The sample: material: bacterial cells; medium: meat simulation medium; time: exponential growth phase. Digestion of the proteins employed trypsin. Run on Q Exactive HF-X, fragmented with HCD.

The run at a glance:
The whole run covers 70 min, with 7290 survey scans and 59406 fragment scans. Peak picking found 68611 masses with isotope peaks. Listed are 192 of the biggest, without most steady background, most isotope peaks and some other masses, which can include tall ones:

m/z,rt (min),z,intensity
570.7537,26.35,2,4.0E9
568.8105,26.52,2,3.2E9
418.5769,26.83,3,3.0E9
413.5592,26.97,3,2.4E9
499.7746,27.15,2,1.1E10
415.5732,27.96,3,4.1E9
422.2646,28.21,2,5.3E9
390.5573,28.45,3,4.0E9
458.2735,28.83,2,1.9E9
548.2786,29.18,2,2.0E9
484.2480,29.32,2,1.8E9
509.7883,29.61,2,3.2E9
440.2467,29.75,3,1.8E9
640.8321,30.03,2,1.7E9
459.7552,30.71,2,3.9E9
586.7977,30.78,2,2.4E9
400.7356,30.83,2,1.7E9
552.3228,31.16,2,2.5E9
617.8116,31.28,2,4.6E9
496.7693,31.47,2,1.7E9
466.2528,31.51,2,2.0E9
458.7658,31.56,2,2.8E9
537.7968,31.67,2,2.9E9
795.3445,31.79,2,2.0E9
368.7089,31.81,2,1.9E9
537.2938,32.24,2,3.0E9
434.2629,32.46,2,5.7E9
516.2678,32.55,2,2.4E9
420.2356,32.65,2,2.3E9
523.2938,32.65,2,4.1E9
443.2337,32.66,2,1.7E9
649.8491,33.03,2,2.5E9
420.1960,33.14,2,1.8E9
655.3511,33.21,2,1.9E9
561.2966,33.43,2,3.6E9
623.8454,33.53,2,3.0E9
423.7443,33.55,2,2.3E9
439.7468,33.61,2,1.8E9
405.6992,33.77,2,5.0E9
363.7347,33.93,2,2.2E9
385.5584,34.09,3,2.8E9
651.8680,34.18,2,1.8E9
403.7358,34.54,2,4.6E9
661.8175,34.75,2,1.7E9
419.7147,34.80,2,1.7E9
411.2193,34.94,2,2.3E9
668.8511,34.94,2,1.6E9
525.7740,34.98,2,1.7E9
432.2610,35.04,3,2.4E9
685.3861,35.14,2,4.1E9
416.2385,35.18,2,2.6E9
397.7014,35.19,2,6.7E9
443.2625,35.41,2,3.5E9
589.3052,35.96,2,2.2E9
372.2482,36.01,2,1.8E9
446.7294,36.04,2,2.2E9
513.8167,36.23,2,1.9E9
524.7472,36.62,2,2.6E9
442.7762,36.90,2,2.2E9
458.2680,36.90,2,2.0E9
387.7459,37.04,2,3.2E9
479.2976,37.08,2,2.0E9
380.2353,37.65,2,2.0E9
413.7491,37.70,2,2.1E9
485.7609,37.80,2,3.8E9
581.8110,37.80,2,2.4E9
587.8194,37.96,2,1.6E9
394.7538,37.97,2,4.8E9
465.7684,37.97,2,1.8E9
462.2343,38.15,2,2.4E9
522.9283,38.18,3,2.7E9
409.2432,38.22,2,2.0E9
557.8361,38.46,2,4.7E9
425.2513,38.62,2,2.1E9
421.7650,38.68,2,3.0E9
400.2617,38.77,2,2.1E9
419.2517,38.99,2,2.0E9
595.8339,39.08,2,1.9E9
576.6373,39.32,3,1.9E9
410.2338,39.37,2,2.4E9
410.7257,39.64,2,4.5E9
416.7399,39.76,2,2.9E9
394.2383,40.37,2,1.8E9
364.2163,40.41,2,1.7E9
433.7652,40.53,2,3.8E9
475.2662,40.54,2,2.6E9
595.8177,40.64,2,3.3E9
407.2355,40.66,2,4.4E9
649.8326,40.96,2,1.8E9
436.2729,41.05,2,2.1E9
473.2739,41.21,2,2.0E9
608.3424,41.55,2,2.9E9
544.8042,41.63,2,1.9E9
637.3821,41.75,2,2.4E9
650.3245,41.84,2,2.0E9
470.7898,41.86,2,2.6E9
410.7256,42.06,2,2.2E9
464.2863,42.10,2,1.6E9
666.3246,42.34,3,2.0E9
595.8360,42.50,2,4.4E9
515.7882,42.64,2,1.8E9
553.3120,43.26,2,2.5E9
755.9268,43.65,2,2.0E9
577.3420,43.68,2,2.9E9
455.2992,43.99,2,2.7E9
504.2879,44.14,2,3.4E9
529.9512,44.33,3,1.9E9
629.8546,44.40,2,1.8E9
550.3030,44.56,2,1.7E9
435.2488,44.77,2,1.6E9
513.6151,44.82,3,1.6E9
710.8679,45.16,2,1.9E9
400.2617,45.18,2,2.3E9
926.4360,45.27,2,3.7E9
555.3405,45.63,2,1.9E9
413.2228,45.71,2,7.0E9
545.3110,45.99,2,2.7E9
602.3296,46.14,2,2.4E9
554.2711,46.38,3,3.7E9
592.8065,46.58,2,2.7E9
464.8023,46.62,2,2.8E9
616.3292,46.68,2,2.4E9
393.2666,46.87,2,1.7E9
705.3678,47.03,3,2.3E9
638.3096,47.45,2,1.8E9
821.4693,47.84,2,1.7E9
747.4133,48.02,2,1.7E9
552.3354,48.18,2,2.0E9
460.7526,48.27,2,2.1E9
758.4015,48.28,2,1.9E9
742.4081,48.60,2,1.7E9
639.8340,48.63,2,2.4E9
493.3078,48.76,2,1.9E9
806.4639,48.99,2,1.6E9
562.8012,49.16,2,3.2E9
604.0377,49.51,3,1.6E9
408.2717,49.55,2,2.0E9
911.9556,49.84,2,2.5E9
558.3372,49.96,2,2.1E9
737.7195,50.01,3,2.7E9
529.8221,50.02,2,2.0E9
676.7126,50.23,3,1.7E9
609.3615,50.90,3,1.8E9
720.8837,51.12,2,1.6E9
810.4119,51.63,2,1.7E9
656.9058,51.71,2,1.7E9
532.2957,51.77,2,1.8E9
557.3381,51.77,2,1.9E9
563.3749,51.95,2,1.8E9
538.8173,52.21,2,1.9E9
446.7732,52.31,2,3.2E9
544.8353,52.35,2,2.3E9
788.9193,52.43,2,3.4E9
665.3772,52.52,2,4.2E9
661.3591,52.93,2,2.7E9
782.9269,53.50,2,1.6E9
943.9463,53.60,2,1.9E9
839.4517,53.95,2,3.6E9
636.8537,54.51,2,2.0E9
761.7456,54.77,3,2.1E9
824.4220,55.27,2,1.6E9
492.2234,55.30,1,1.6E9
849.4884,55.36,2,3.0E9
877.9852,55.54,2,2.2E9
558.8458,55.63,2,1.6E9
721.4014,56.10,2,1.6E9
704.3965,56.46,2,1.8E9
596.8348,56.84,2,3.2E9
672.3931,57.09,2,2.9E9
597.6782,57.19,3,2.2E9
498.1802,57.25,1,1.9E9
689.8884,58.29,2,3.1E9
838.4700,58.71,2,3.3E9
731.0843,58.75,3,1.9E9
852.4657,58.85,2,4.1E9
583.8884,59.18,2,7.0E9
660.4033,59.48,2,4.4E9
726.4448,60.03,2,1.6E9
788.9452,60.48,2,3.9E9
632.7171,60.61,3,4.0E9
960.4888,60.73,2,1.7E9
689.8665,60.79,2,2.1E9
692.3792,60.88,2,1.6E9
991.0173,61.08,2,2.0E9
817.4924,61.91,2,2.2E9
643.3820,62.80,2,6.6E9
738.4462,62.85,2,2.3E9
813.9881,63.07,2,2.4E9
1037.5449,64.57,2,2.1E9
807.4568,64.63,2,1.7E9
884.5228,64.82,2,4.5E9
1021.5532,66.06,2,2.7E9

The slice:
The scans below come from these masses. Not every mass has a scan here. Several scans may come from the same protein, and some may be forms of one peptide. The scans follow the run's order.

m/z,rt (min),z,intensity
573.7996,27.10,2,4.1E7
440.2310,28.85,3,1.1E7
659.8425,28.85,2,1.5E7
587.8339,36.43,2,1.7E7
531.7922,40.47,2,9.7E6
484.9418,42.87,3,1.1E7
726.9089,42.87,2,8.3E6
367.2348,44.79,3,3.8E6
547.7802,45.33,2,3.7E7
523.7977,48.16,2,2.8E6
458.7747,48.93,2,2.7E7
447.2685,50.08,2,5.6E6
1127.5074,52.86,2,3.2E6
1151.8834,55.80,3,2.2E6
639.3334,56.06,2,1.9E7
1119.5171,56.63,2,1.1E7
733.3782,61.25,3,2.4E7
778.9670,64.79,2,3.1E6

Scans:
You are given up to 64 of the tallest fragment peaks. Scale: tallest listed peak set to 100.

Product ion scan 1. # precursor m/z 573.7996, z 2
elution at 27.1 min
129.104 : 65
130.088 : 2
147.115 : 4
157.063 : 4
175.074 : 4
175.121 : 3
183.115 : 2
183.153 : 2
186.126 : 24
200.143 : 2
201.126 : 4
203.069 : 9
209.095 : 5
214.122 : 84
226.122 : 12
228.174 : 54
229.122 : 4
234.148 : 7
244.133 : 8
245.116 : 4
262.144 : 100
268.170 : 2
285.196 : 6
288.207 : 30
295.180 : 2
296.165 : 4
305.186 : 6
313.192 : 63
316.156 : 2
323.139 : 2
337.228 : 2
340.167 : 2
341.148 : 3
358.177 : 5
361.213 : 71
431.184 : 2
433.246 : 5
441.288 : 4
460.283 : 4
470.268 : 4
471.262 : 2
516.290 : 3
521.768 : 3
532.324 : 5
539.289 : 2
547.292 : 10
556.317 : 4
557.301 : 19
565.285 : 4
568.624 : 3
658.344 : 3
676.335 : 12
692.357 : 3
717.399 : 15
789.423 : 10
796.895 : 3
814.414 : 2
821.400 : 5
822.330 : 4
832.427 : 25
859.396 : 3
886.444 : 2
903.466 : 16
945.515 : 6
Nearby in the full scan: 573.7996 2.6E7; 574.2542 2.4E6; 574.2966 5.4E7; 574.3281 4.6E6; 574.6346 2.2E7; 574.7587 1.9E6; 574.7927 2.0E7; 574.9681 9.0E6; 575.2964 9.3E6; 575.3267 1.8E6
Hits:
1) DKNLEGSDIR (confidence 99%)
Source protein: DNA topoisomerase 4 subunit B (parE, A0A1D2L0P2)
Assigned peaks: y1 at 175.121, b2-H2O at 226.122, b2 at 244.133, y2 at 288.207, b3-H2O at 340.167, b3-NH3 at 341.148, b3 at 358.177, b4 at 471.262, y9²⁺ at 516.290, y5 at 547.292, parent-NH3²⁺ at 565.285, y6 at 676.335, y7 at 789.423, b8 at 859.396, y8-NH3 at 886.444, y8 at 903.466

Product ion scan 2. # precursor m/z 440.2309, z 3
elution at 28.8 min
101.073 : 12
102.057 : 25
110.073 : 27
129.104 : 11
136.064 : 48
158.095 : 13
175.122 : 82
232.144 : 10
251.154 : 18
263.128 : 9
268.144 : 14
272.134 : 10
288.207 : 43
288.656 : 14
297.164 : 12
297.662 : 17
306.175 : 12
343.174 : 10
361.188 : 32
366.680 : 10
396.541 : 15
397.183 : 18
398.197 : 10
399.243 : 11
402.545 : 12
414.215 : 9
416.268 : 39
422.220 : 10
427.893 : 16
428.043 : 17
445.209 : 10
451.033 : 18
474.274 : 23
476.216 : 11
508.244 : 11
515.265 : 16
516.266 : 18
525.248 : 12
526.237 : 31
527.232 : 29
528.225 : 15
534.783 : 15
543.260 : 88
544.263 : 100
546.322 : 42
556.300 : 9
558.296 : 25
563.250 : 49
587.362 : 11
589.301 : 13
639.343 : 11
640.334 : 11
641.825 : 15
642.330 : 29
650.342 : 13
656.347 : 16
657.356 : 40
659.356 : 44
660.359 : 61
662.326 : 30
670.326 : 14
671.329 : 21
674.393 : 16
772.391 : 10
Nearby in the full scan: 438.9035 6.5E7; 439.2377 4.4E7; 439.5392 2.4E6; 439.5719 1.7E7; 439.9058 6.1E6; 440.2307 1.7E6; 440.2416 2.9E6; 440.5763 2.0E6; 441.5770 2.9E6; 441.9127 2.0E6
Hits:
1) KDNSIVVSDEGR (confidence 99%)
Source protein: DNA topoisomerase 4 subunit B (parE, A0A1D2L0P2)
Assigned peaks: immonium E at 102.057, y1-NH3 at 158.095, y1 at 175.122, y2 at 232.144, y3-H2O at 343.174, y3 at 361.188, b4 at 445.209, y4 at 476.216, b5 at 558.296, y5 at 563.250, b6-NH3 at 640.334

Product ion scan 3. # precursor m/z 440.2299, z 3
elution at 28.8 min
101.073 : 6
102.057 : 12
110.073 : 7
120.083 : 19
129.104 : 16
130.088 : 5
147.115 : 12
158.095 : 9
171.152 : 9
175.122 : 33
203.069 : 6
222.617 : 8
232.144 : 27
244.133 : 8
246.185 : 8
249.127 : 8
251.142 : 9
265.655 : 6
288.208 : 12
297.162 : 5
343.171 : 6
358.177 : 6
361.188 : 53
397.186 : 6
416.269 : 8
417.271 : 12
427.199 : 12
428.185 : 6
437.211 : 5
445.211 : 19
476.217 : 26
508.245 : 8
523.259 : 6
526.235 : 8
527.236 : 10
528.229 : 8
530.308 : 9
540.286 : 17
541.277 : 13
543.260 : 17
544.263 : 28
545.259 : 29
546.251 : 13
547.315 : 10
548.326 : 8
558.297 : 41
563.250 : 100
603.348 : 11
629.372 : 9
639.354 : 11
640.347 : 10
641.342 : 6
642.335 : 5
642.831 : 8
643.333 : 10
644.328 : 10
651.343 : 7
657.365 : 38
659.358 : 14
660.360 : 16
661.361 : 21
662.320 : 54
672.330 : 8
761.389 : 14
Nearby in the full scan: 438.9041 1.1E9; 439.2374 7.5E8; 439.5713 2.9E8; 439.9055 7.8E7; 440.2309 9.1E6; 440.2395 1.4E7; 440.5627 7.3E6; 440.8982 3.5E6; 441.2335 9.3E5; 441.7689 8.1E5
The same precursor as scan 2 and at about the same time. Shared peaks include scan 2's b4, b5, y1, y2, y3, y4 and y5.
Hits:
1) KDNSIVVSDEGR (confidence 99%)
Source protein: DNA topoisomerase 4 subunit B (parE, A0A1D2L0P2)
Assigned peaks: immonium E at 102.057, y1-NH3 at 158.095, y1 at 175.122, int SD at 203.069, y2 at 232.144, b2 at 244.133, b3 at 358.177, y3 at 361.188, b4-H2O at 427.199, b4-NH3 at 428.185, b4 at 445.211, y4 at 476.217, b5-H2O at 540.286, b5 at 558.297, y5 at 563.250, a6 at 629.372, b6-H2O at 639.354, b6 at 657.365, y6 at 662.320, y7 at 761.389

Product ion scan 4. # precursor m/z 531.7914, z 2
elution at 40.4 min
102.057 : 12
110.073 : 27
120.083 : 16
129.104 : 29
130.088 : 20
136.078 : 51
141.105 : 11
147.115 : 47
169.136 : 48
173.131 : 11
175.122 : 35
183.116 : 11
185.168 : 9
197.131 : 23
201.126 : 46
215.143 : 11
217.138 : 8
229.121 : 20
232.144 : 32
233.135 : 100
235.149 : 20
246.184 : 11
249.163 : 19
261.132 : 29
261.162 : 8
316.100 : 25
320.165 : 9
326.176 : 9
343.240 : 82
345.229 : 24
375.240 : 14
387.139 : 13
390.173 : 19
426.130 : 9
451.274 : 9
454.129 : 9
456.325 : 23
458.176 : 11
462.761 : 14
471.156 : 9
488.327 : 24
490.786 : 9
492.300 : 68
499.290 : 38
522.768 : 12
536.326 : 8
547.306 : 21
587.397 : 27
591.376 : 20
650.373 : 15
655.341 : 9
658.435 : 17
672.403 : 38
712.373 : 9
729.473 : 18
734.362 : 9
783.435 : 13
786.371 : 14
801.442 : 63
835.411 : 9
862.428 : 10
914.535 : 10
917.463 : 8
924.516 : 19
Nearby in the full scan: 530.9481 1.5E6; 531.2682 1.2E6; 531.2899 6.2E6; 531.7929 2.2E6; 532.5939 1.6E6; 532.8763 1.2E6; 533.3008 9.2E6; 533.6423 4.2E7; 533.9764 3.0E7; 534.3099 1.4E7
Hits:
1) EGM[Oxidation]AAVISIR (confidence 90%)
Source protein: DNA topoisomerase 4 subunit B (parE, A0A1D2L0P2)
Assigned peaks: a1 at 102.057, y1 at 175.122, b3-H2O at 316.100, y3 at 375.240, b4-H2O at 387.139, b5-H2O at 458.176, y4 at 488.327, y5 at 587.397, y6 at 658.435, y7 at 729.473
Likely co-fragmented peptide: M[Oxidation]LESELPVK, charge 2, m/z 531.29; its peaks: y1 at 147.115, y2 at 246.184, b2 at 261.132, y3 at 343.240, b3 at 390.173, y4 at 456.325, y6 at 672.403, y8 at 914.535

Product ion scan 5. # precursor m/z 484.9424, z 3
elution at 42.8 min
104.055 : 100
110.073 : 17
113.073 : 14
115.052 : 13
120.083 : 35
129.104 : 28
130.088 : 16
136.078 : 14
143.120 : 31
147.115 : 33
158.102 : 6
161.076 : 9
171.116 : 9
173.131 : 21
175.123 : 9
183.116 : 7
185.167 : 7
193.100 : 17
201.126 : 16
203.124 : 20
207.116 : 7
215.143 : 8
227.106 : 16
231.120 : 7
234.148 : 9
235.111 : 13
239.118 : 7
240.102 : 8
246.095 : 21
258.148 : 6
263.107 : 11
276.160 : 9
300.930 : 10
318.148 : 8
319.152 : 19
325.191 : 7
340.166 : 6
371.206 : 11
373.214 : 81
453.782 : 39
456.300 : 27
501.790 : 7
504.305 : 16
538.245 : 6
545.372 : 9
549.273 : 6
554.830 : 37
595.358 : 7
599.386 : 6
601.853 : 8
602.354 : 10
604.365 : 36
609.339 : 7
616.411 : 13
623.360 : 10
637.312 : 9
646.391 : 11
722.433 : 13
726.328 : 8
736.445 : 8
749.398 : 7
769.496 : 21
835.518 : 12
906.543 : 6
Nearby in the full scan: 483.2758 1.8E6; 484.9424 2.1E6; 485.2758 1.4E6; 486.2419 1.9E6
Hits:
1) GGMVTTHGIIIPEK (confidence 99%)
Source protein: Lin0512 family protein (CNY62_10595, A0A1D2LSB8)
Assigned peaks: immonium M at 104.055, immonium H at 110.073, b2 at 115.052, y1-H2O at 129.104, y1-NH3 at 130.088, int GI-CO at 143.120, y1 at 147.115, int GI at 171.116, int VT-CO at 173.131, int VT-H2O at 183.116, int VT at 201.126, int MV-CO at 203.124, int PE at 227.106, int MV at 231.120, int TH at 239.118, b3 at 246.095, y2-H2O at 258.148, y2 at 276.160, int TTH at 340.166, y3 at 373.214, y8²⁺ at 453.782, y9²⁺ at 504.305, y10²⁺ at 554.830, y11-H2O²⁺ at 595.358, y5 at 599.386, y11²⁺ at 604.365, y7 at 769.496

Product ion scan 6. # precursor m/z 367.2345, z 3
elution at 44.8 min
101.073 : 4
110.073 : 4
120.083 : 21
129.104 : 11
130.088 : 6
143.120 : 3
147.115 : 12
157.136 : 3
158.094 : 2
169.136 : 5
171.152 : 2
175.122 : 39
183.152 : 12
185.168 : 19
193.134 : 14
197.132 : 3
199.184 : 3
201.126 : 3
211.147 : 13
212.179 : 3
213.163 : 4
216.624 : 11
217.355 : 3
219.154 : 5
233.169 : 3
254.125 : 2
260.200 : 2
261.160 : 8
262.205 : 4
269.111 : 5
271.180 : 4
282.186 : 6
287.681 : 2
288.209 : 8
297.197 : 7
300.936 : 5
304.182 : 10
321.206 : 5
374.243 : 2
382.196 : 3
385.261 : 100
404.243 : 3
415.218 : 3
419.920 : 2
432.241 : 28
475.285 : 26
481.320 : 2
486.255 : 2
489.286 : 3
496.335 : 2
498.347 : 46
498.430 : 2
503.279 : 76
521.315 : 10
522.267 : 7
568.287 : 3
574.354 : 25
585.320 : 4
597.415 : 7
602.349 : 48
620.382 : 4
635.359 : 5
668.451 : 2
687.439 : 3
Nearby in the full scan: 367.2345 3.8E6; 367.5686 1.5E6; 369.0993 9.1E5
Hits:
1) RFQAVLPLR (confidence 99%)
Source protein: DNA topoisomerase 4 subunit B (parE, A0A1D2L0P2)
Assigned peaks: immonium Q at 101.073, immonium F at 120.083, y1-NH3 at 158.094, y1 at 175.122, int LP-CO at 183.152, int VL-CO at 185.168, y3²⁺ at 193.134, int LP at 211.147, int VL at 213.163, b3²⁺ at 216.624, y2-NH3 at 271.180, y2 at 288.209, b2 at 304.182, y3 at 385.261, a3 at 404.243, b3-NH3 at 415.218, b3 at 432.241, a4 at 475.285, y4-NH3 at 481.320, b4-NH3 at 486.255, y4 at 498.347, b4 at 503.279, a5 at 574.354, b5-NH3 at 585.320, y5 at 597.415, b5 at 602.349, y6 at 668.451

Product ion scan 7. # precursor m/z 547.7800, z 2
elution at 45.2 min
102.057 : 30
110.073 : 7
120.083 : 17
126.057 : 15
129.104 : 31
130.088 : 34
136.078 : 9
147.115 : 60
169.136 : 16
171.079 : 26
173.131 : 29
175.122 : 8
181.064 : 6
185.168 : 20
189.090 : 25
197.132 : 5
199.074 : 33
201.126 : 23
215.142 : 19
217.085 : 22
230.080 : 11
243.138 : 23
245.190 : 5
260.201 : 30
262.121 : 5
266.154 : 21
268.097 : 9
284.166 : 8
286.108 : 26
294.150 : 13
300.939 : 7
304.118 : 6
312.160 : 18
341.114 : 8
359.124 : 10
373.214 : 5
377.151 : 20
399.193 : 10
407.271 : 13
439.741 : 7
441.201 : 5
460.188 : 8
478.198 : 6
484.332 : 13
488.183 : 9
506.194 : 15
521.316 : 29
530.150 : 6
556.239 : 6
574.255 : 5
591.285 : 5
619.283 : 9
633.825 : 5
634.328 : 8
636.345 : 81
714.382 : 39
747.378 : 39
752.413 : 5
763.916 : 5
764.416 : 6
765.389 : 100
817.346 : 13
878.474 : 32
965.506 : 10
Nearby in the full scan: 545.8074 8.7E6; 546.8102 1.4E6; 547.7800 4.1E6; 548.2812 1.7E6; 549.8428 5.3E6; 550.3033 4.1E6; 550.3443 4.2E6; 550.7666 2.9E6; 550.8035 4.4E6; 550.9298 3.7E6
Hits:
1) ESLEDNFIK (confidence 99%)
Source protein: ABC transporter ATP-binding protein (yhcH, A0A1D2JW17)
Assigned peaks: a1 at 102.057, immonium F at 120.083, y1-H2O at 129.104, y1-NH3 at 130.088, y1 at 147.115, int SL-CO at 173.131, a2 at 189.090, b2-H2O at 199.074, int SL at 201.126, int LE-CO at 215.142, b2 at 217.085, int DN at 230.080, int LE at 243.138, y2 at 260.201, int NF at 262.121, b3-H2O at 312.160, int EDN-H2O at 341.114, int EDN at 359.124, int DNF at 377.151, y3 at 407.271, y7²⁺ at 439.741, b4-H2O at 441.201, int EDNF at 506.194, y4 at 521.316, y5 at 636.345, y6-H2O at 747.378, y6 at 765.389, b7-H2O at 817.346, y7 at 878.474, y8 at 965.506

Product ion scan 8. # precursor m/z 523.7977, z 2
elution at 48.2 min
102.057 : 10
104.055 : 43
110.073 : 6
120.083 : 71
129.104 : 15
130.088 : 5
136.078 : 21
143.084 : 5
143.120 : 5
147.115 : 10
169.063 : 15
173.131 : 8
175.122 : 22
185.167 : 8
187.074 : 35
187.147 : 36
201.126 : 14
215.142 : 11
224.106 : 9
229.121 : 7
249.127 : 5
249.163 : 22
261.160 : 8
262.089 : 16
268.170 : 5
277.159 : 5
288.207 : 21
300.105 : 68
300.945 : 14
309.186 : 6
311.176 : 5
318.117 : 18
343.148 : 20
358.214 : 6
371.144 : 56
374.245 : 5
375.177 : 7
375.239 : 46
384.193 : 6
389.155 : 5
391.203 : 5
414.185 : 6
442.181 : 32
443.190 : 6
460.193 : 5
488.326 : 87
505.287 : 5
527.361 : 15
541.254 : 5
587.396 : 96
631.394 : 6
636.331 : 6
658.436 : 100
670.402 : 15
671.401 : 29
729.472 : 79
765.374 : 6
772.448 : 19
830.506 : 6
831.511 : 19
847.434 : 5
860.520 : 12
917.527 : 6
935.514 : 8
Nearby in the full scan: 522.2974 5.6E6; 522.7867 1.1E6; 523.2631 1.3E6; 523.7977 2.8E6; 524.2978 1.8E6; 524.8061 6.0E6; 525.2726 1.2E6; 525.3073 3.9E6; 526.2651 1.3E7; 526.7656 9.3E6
Against scan 4, this peptide measures about 15.99 Da lighter. The peaks in common include scan 4's y1, y3, y4, y5, y6 and y7.
Hits:
1) EGMAAVISIR (confidence 90%)
Source protein: DNA topoisomerase 4 subunit B (parE, A0A1D2L0P2)
Assigned peaks: a1 at 102.057, immonium M at 104.055, int AA at 143.084, b2-H2O at 169.063, int IS-CO at 173.131, y1 at 175.122, b2 at 187.074, int IS at 201.126, y2 at 288.207, b3-H2O at 300.105, b3 at 318.117, y3-NH3 at 358.214, b4-H2O at 371.144, y3 at 375.239, b4 at 389.155, b5-H2O at 442.181, b5 at 460.193, y4 at 488.326, b6-H2O at 541.254, y5 at 587.396, y6 at 658.436, y7 at 729.472, y8 at 860.520

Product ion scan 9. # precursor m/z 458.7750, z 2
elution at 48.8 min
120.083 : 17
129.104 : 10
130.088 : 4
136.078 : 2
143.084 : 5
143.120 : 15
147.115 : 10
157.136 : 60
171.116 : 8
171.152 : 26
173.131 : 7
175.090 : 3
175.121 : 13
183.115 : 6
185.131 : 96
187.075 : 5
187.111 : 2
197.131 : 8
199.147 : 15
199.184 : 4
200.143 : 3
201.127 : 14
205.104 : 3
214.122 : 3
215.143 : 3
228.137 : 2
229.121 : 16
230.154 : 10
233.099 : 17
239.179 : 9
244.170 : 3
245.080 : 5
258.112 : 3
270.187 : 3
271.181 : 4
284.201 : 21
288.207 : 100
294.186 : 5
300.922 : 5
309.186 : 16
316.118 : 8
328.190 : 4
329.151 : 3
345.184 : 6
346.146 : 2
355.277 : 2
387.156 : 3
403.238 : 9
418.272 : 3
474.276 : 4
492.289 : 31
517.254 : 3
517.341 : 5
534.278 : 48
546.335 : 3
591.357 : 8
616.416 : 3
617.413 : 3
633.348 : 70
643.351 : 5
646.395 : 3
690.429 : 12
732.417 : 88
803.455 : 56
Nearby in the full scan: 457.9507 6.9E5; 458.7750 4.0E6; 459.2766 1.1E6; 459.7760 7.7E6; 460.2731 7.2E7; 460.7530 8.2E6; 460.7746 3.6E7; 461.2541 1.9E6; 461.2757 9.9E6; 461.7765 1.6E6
Hits:
1) IAVVMDLR (confidence 99%)
Source protein: RNase adapter RapZ (CNY62_01025, A0A291BV75)
Assigned peaks: int AV-CO at 143.120, a2 at 157.136, int AV at 171.116, int VV-CO at 171.152, y1 at 175.121, b2 at 185.131, int VV at 199.147, int AVV at 270.187, y2-NH3 at 271.181, b3 at 284.201, y2 at 288.207, int VMD at 346.146, y3 at 403.238, y4-NH3 at 517.254, y4 at 534.278, y5 at 633.348, y6 at 732.417, y7 at 803.455
Likely co-fragmented peptide: LDVVPTFK, charge 2, m/z 459.77; its peaks: y1 at 147.115, b2 at 229.121, y2 at 294.186, b3 at 328.190, y4 at 492.289, y5 at 591.357, y6 at 690.429

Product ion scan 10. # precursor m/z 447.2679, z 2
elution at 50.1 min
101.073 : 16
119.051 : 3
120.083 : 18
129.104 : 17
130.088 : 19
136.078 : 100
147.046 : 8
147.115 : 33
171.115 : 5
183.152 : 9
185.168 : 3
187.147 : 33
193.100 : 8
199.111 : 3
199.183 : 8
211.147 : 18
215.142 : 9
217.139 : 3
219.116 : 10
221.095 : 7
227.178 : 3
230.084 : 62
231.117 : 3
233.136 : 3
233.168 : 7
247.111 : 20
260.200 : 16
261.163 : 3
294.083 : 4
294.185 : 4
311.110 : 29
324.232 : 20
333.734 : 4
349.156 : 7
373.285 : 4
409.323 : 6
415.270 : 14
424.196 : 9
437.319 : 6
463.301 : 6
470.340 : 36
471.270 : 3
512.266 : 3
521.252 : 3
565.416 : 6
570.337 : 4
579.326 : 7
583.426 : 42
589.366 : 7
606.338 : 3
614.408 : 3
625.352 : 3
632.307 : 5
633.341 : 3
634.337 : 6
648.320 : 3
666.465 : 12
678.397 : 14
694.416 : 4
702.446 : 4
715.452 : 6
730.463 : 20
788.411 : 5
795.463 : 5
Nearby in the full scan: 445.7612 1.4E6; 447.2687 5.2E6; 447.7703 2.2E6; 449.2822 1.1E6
Hits:
1) YM[Oxidation]LPLIK (confidence 99%)
Source protein: DNA topoisomerase 4 subunit B (parE, A0A1D2L0P2)
Assigned peaks: y1-H2O at 129.104, y1-NH3 at 130.088, immonium Y at 136.078, y1 at 147.115, int LP-CO at 183.152, int LI-CO at 199.183, int LP at 211.147, int LI at 227.178, b2-CH4SO at 247.111, y2 at 260.200, b2 at 311.110, int LPL at 324.232, y3 at 373.285, parent-CH4SO²⁺ at 415.270, b3 at 424.196, int LPLI at 437.319, y4 at 470.340, int M[Oxidation]LPL at 471.270, b4 at 521.252, b5-CH4SO at 570.337, y5 at 583.426, a5 at 606.338, b5 at 634.337, y6-CH4SO at 666.465, y6 at 730.463

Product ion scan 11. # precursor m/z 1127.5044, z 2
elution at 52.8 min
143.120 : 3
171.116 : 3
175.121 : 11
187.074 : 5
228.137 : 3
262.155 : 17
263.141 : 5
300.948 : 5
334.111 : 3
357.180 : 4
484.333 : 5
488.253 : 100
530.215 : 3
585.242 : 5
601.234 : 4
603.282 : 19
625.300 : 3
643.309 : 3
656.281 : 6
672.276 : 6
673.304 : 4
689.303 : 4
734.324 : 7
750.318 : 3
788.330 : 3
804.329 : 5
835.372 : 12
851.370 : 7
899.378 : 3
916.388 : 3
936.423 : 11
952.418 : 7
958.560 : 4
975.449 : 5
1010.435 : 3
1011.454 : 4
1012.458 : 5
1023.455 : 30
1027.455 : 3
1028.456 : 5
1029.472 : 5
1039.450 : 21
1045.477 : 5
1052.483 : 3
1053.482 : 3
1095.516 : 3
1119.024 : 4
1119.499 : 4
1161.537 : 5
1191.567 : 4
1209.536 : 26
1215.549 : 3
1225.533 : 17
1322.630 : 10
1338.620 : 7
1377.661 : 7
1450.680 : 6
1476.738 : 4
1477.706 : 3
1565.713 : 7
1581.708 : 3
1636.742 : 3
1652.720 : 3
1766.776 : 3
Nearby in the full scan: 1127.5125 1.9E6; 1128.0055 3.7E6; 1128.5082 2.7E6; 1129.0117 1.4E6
Hits:
1) GLGEM[Oxidation]NADQLWSTTMDPESR (confidence 95%)
Source protein: DNA topoisomerase 4 subunit B (parE, A0A1D2L0P2)
Assigned peaks: a2 at 143.120, b2 at 171.116, y1 at 175.121, int GE at 187.074, b3 at 228.137, y2 at 262.155, int GEM[Oxidation] at 334.111, b4 at 357.180, y4 at 488.253, b6-NH3 at 601.234, y5 at 603.282, b7-CH4SO at 625.300, b7-NH3 at 672.276, b7 at 689.303, y6 at 734.324, b8 at 804.329, y7 at 835.372, y8 at 936.423, y9 at 1023.455, b10-NH3 at 1028.456, b10 at 1045.477, y10 at 1209.536, y11 at 1322.630, y12 at 1450.680, y13 at 1565.713, y14 at 1636.742, b16 at 1766.776

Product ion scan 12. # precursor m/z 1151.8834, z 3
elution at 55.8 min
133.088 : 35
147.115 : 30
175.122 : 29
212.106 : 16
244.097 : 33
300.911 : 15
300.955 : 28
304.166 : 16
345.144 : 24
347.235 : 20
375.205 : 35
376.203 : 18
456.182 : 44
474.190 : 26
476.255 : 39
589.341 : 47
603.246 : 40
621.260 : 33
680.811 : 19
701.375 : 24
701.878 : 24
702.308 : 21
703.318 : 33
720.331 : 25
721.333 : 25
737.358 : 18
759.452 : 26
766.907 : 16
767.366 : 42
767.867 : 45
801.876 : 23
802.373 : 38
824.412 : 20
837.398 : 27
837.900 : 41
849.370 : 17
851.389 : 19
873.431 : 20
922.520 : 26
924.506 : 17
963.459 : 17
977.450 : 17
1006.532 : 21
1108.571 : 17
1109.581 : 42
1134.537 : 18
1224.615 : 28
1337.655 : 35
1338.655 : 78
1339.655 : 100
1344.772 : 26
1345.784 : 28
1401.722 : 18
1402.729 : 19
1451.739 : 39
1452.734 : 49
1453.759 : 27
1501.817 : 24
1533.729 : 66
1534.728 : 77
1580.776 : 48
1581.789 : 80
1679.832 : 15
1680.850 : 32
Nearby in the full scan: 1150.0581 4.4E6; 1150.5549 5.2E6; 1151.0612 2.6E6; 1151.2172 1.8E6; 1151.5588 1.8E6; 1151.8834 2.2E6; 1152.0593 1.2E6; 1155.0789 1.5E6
Hits:
1) AVDNAIYHNSM[Oxidation]AGIEAMLPNEDLNNMC[Carbamidomethyl]VTVK picked at isotope +3 (confidence 55%)
Source protein: Lin0512 family protein (CNY62_10595, A0A1D2LSB8), if the peptide is right
Assigned peaks: y1 at 147.115, y3 at 347.235, b13²⁺ at 680.811, b14²⁺ at 737.358, y13²⁺ at 767.366, y13²⁺ iso1 at 767.867, b15²⁺ at 801.876, b15²⁺ iso1 at 802.373, b16²⁺ at 837.398, b16²⁺ iso1 at 837.900, y13 at 1533.729, y13 iso1 at 1534.728

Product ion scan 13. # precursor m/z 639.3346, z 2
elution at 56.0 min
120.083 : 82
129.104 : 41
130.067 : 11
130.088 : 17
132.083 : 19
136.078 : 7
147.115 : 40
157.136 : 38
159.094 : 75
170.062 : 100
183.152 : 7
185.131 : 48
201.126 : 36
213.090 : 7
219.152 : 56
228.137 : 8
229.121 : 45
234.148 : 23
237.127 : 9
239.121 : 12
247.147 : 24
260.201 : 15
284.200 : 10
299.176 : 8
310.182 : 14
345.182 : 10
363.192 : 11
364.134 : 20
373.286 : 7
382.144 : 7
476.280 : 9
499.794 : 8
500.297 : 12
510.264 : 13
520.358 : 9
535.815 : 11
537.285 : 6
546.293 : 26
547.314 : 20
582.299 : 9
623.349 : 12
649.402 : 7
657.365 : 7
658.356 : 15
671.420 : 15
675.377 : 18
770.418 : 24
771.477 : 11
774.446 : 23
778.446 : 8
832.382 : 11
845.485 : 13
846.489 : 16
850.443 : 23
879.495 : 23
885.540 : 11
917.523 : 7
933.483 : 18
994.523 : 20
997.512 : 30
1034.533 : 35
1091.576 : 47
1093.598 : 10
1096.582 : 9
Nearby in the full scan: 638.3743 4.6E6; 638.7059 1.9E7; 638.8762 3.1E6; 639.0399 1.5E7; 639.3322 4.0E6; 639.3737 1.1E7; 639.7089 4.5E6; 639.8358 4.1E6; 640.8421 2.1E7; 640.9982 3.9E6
Hits:
1) WPDTEEFLIK (confidence 99%)
Source protein: RNase adapter RapZ (CNY62_01025, A0A291BV75)
Assigned peaks: immonium F at 120.083, y1-H2O at 129.104, y1-NH3 at 130.088, y1 at 147.115, immonium W at 159.094, y2 at 260.201, y3 at 373.286, y4 at 520.358, y9-H2O²⁺ at 537.285, y9²⁺ at 546.293, y5 at 649.402, y6 at 778.446, y7 at 879.495, y8 at 994.523, y9 at 1091.576

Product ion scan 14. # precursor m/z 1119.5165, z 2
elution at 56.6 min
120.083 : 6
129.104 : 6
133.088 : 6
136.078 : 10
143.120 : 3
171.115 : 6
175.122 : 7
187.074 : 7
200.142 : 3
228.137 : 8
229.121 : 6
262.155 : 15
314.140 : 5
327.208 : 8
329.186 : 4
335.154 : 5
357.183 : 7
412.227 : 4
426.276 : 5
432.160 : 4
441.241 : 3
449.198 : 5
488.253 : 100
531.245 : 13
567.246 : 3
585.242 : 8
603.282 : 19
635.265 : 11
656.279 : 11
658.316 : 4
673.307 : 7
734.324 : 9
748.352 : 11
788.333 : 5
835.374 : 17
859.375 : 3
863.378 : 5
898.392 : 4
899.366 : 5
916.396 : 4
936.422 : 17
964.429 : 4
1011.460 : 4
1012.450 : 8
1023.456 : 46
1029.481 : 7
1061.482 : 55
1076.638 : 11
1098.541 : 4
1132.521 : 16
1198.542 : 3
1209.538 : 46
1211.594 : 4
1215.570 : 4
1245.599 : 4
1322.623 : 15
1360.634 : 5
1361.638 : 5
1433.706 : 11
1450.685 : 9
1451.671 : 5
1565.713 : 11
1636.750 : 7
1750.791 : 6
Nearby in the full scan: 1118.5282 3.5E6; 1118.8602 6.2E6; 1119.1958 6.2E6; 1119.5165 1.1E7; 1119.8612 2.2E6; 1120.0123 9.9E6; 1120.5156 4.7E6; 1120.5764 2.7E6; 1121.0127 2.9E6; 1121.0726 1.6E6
Against scan 11, this peptide measures about 15.98 Da lighter. Shared peaks include that scan's y7, y8, y9, y10, y11, y12, y13 and y14. Shifted by that mass: scan 11's b10 to 1029.481.
Hits:
1) GLGEMNADQLWSTTMDPESR (confidence 90%)
Source protein: DNA topoisomerase 4 subunit B (parE, A0A1D2L0P2)
Assigned peaks: a2 at 143.120, b2 at 171.115, y1 at 175.122, int GE at 187.074, a3 at 200.142, b3 at 228.137, y2 at 262.155, int PES at 314.140, a4 at 329.186, b4 at 357.183, int GEMN at 432.160, y4 at 488.253, b6-NH3 at 585.242, y5 at 603.282, b7-NH3 at 656.279, b7 at 673.307, y6 at 734.324, b8 at 788.333, y7 at 835.374, b9-H2O at 898.392, b9-NH3 at 899.366, b9 at 916.396, y8 at 936.422, b10-NH3 at 1012.450, y9 at 1023.456, b10 at 1029.481, b11-NH3 at 1198.542, y10 at 1209.538, b11 at 1215.570, y11 at 1322.623, y12 at 1450.685, y13 at 1565.713, y14 at 1636.750, y15 at 1750.791

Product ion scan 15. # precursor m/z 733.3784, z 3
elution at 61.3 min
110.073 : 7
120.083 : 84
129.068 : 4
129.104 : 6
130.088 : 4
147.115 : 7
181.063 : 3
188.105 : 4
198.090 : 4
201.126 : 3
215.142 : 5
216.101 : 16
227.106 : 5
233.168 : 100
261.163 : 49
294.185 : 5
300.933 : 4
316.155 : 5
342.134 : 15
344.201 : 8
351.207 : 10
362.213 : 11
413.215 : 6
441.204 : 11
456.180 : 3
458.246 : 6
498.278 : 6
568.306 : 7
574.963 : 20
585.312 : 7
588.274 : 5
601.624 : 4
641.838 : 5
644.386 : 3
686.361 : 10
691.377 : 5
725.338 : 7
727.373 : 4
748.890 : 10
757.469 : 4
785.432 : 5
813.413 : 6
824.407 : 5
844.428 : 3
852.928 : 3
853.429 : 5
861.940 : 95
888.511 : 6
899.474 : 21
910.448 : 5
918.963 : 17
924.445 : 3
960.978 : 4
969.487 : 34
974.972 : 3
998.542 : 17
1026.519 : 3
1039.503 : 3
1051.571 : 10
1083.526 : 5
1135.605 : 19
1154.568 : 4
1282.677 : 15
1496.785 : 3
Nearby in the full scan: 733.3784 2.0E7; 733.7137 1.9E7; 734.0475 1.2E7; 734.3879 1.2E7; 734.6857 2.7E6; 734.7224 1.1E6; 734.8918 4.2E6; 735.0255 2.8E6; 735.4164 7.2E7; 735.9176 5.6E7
Hits:
1) FLTNPEDVFHVNVTSFGFK (confidence 99%)
Source protein: RNase adapter RapZ (CNY62_01025, A0A291BV75)
Assigned peaks: immonium H at 110.073, immonium F at 120.083, y1-H2O at 129.104, y1-NH3 at 130.088, y1 at 147.115, int TN-CO at 188.105, int TN-H2O at 198.090, int LT at 215.142, int TN at 216.101, int PE at 227.106, a2 at 233.168, b2 at 261.163, y2 at 294.185, int PED at 342.134, b3-H2O at 344.201, y3 at 351.207, b3 at 362.213, int PEDV at 441.204, int NPED at 456.180, b4-H2O at 458.246, y4 at 498.278, y10²⁺ at 568.306, y5 at 585.312, int PEDVF at 588.274, y11²⁺ at 641.838, y6 at 686.361, y12²⁺ at 691.377, int PEDVFH at 725.338, parent-H2O³⁺ at 727.373, y13²⁺ at 748.890, y7 at 785.432, y14²⁺ at 813.413, y15-H2O²⁺ at 852.928, y15-NH3²⁺ at 853.429, y15²⁺ at 861.940, y8 at 899.474, y16-NH3²⁺ at 910.448, y16²⁺ at 918.963, y17-NH3²⁺ at 960.978, y17²⁺ at 969.487, y9 at 998.542, b18²⁺ at 1026.519, y10 at 1135.605, y11 at 1282.677, y13 at 1496.785
Likely co-fragmented peptide: LSDVYMINELLR, charge 2, m/z 733.40; its peaks: b2 at 201.126, b3 at 316.155, y6 at 757.469, y7 at 888.511, y8 at 1051.571

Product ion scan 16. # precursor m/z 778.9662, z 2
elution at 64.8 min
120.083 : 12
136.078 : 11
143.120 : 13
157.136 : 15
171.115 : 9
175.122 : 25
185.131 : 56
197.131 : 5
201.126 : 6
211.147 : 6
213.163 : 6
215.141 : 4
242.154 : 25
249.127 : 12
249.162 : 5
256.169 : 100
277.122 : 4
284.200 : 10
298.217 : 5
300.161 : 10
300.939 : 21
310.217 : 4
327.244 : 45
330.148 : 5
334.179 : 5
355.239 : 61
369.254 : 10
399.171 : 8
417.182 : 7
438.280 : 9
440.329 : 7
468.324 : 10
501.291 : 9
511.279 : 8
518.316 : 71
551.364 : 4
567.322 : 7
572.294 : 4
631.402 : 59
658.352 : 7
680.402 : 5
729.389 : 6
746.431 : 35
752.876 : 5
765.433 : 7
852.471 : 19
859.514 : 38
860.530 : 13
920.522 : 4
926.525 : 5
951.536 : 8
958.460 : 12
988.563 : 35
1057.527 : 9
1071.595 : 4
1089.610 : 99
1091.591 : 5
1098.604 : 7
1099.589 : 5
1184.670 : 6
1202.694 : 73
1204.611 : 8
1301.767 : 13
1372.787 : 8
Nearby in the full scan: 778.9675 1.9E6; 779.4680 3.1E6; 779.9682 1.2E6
Hits:
1) IAAVLTELDIPFVR (confidence 99%)
Source protein: Putative amidohydrolase, amaA (BTBSAS_40081, A0A2X0QXY6)
Assigned peaks: immonium F at 120.083, int AV-CO at 143.120, a2 at 157.136, int AV at 171.115, y1 at 175.122, b2 at 185.131, int LT-H2O at 197.131, int IP at 211.147, int VL at 213.163, int LT at 215.141, int AAV at 242.154, b3 at 256.169, int AVL at 284.200, a4 at 327.244, b4 at 355.239, a5 at 440.329, b5 at 468.324, y4-NH3 at 501.291, y4 at 518.316, b6-H2O at 551.364, y5 at 631.402, b7-H2O at 680.402, y6 at 746.431, y7 at 859.514, b9 at 926.525, y8 at 988.563, y9-H2O at 1071.595, y9 at 1089.610, y10 at 1202.694, y11 at 1301.767

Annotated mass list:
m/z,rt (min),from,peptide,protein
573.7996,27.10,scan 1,DKNLEGSDIR,parE
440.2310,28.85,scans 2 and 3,KDNSIVVSDEGR,parE
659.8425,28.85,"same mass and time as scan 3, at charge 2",KDNSIVVSDEGR,parE
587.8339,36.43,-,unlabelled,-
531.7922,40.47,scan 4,EGM[Oxidation]AAVISIR,parE
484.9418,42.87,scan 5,GGMVTTHGIIIPEK,Lin0512 family protein (A0A1D2LSB8)
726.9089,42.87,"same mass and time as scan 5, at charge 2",GGMVTTHGIIIPEK,Lin0512 family protein (A0A1D2LSB8)
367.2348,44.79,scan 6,RFQAVLPLR,parE
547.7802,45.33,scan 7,ESLEDNFIK,yhcH
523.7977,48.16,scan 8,EGMAAVISIR,parE
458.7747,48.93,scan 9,IAVVMDLR,RNase adapter RapZ (A0A291BV75)
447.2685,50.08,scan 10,YM[Oxidation]LPLIK,parE
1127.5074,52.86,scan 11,GLGEM[Oxidation]NADQLWSTTMDPESR,parE
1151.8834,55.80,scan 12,AVDNAIYHNSM[Oxidation]AGIEAMLPNEDLNNMC[Carbamidomethyl]VTVK picked at isotope +3 (uncertain),"Lin0512 family protein (A0A1D2LSB8), if the peptide is right"
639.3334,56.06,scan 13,WPDTEEFLIK,RNase adapter RapZ (A0A291BV75)
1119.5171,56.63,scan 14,GLGEMNADQLWSTTMDPESR,parE
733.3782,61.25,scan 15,FLTNPEDVFHVNVTSFGFK,RNase adapter RapZ (A0A291BV75)
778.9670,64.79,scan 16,IAAVLTELDIPFVR,"Putative amidohydrolase, amaA (A0A2X0QXY6)"

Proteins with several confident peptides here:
- Scans 1, 2, 3, 4, 6, 8, 10, 11 and 14: 6 peptides of DNA topoisomerase 4 subunit B (parE, A0A1D2L0P2). These scans cover residues 67-78, 308-327, 444-452, 521-527 and 578-597 of its 659 residues.
- Scans 9, 13 and 15: 3 peptides of RNase adapter RapZ (CNY62_01025, A0A291BV75). These scans cover residues 58-65, 159-177 and 219-228 of its 291 residues.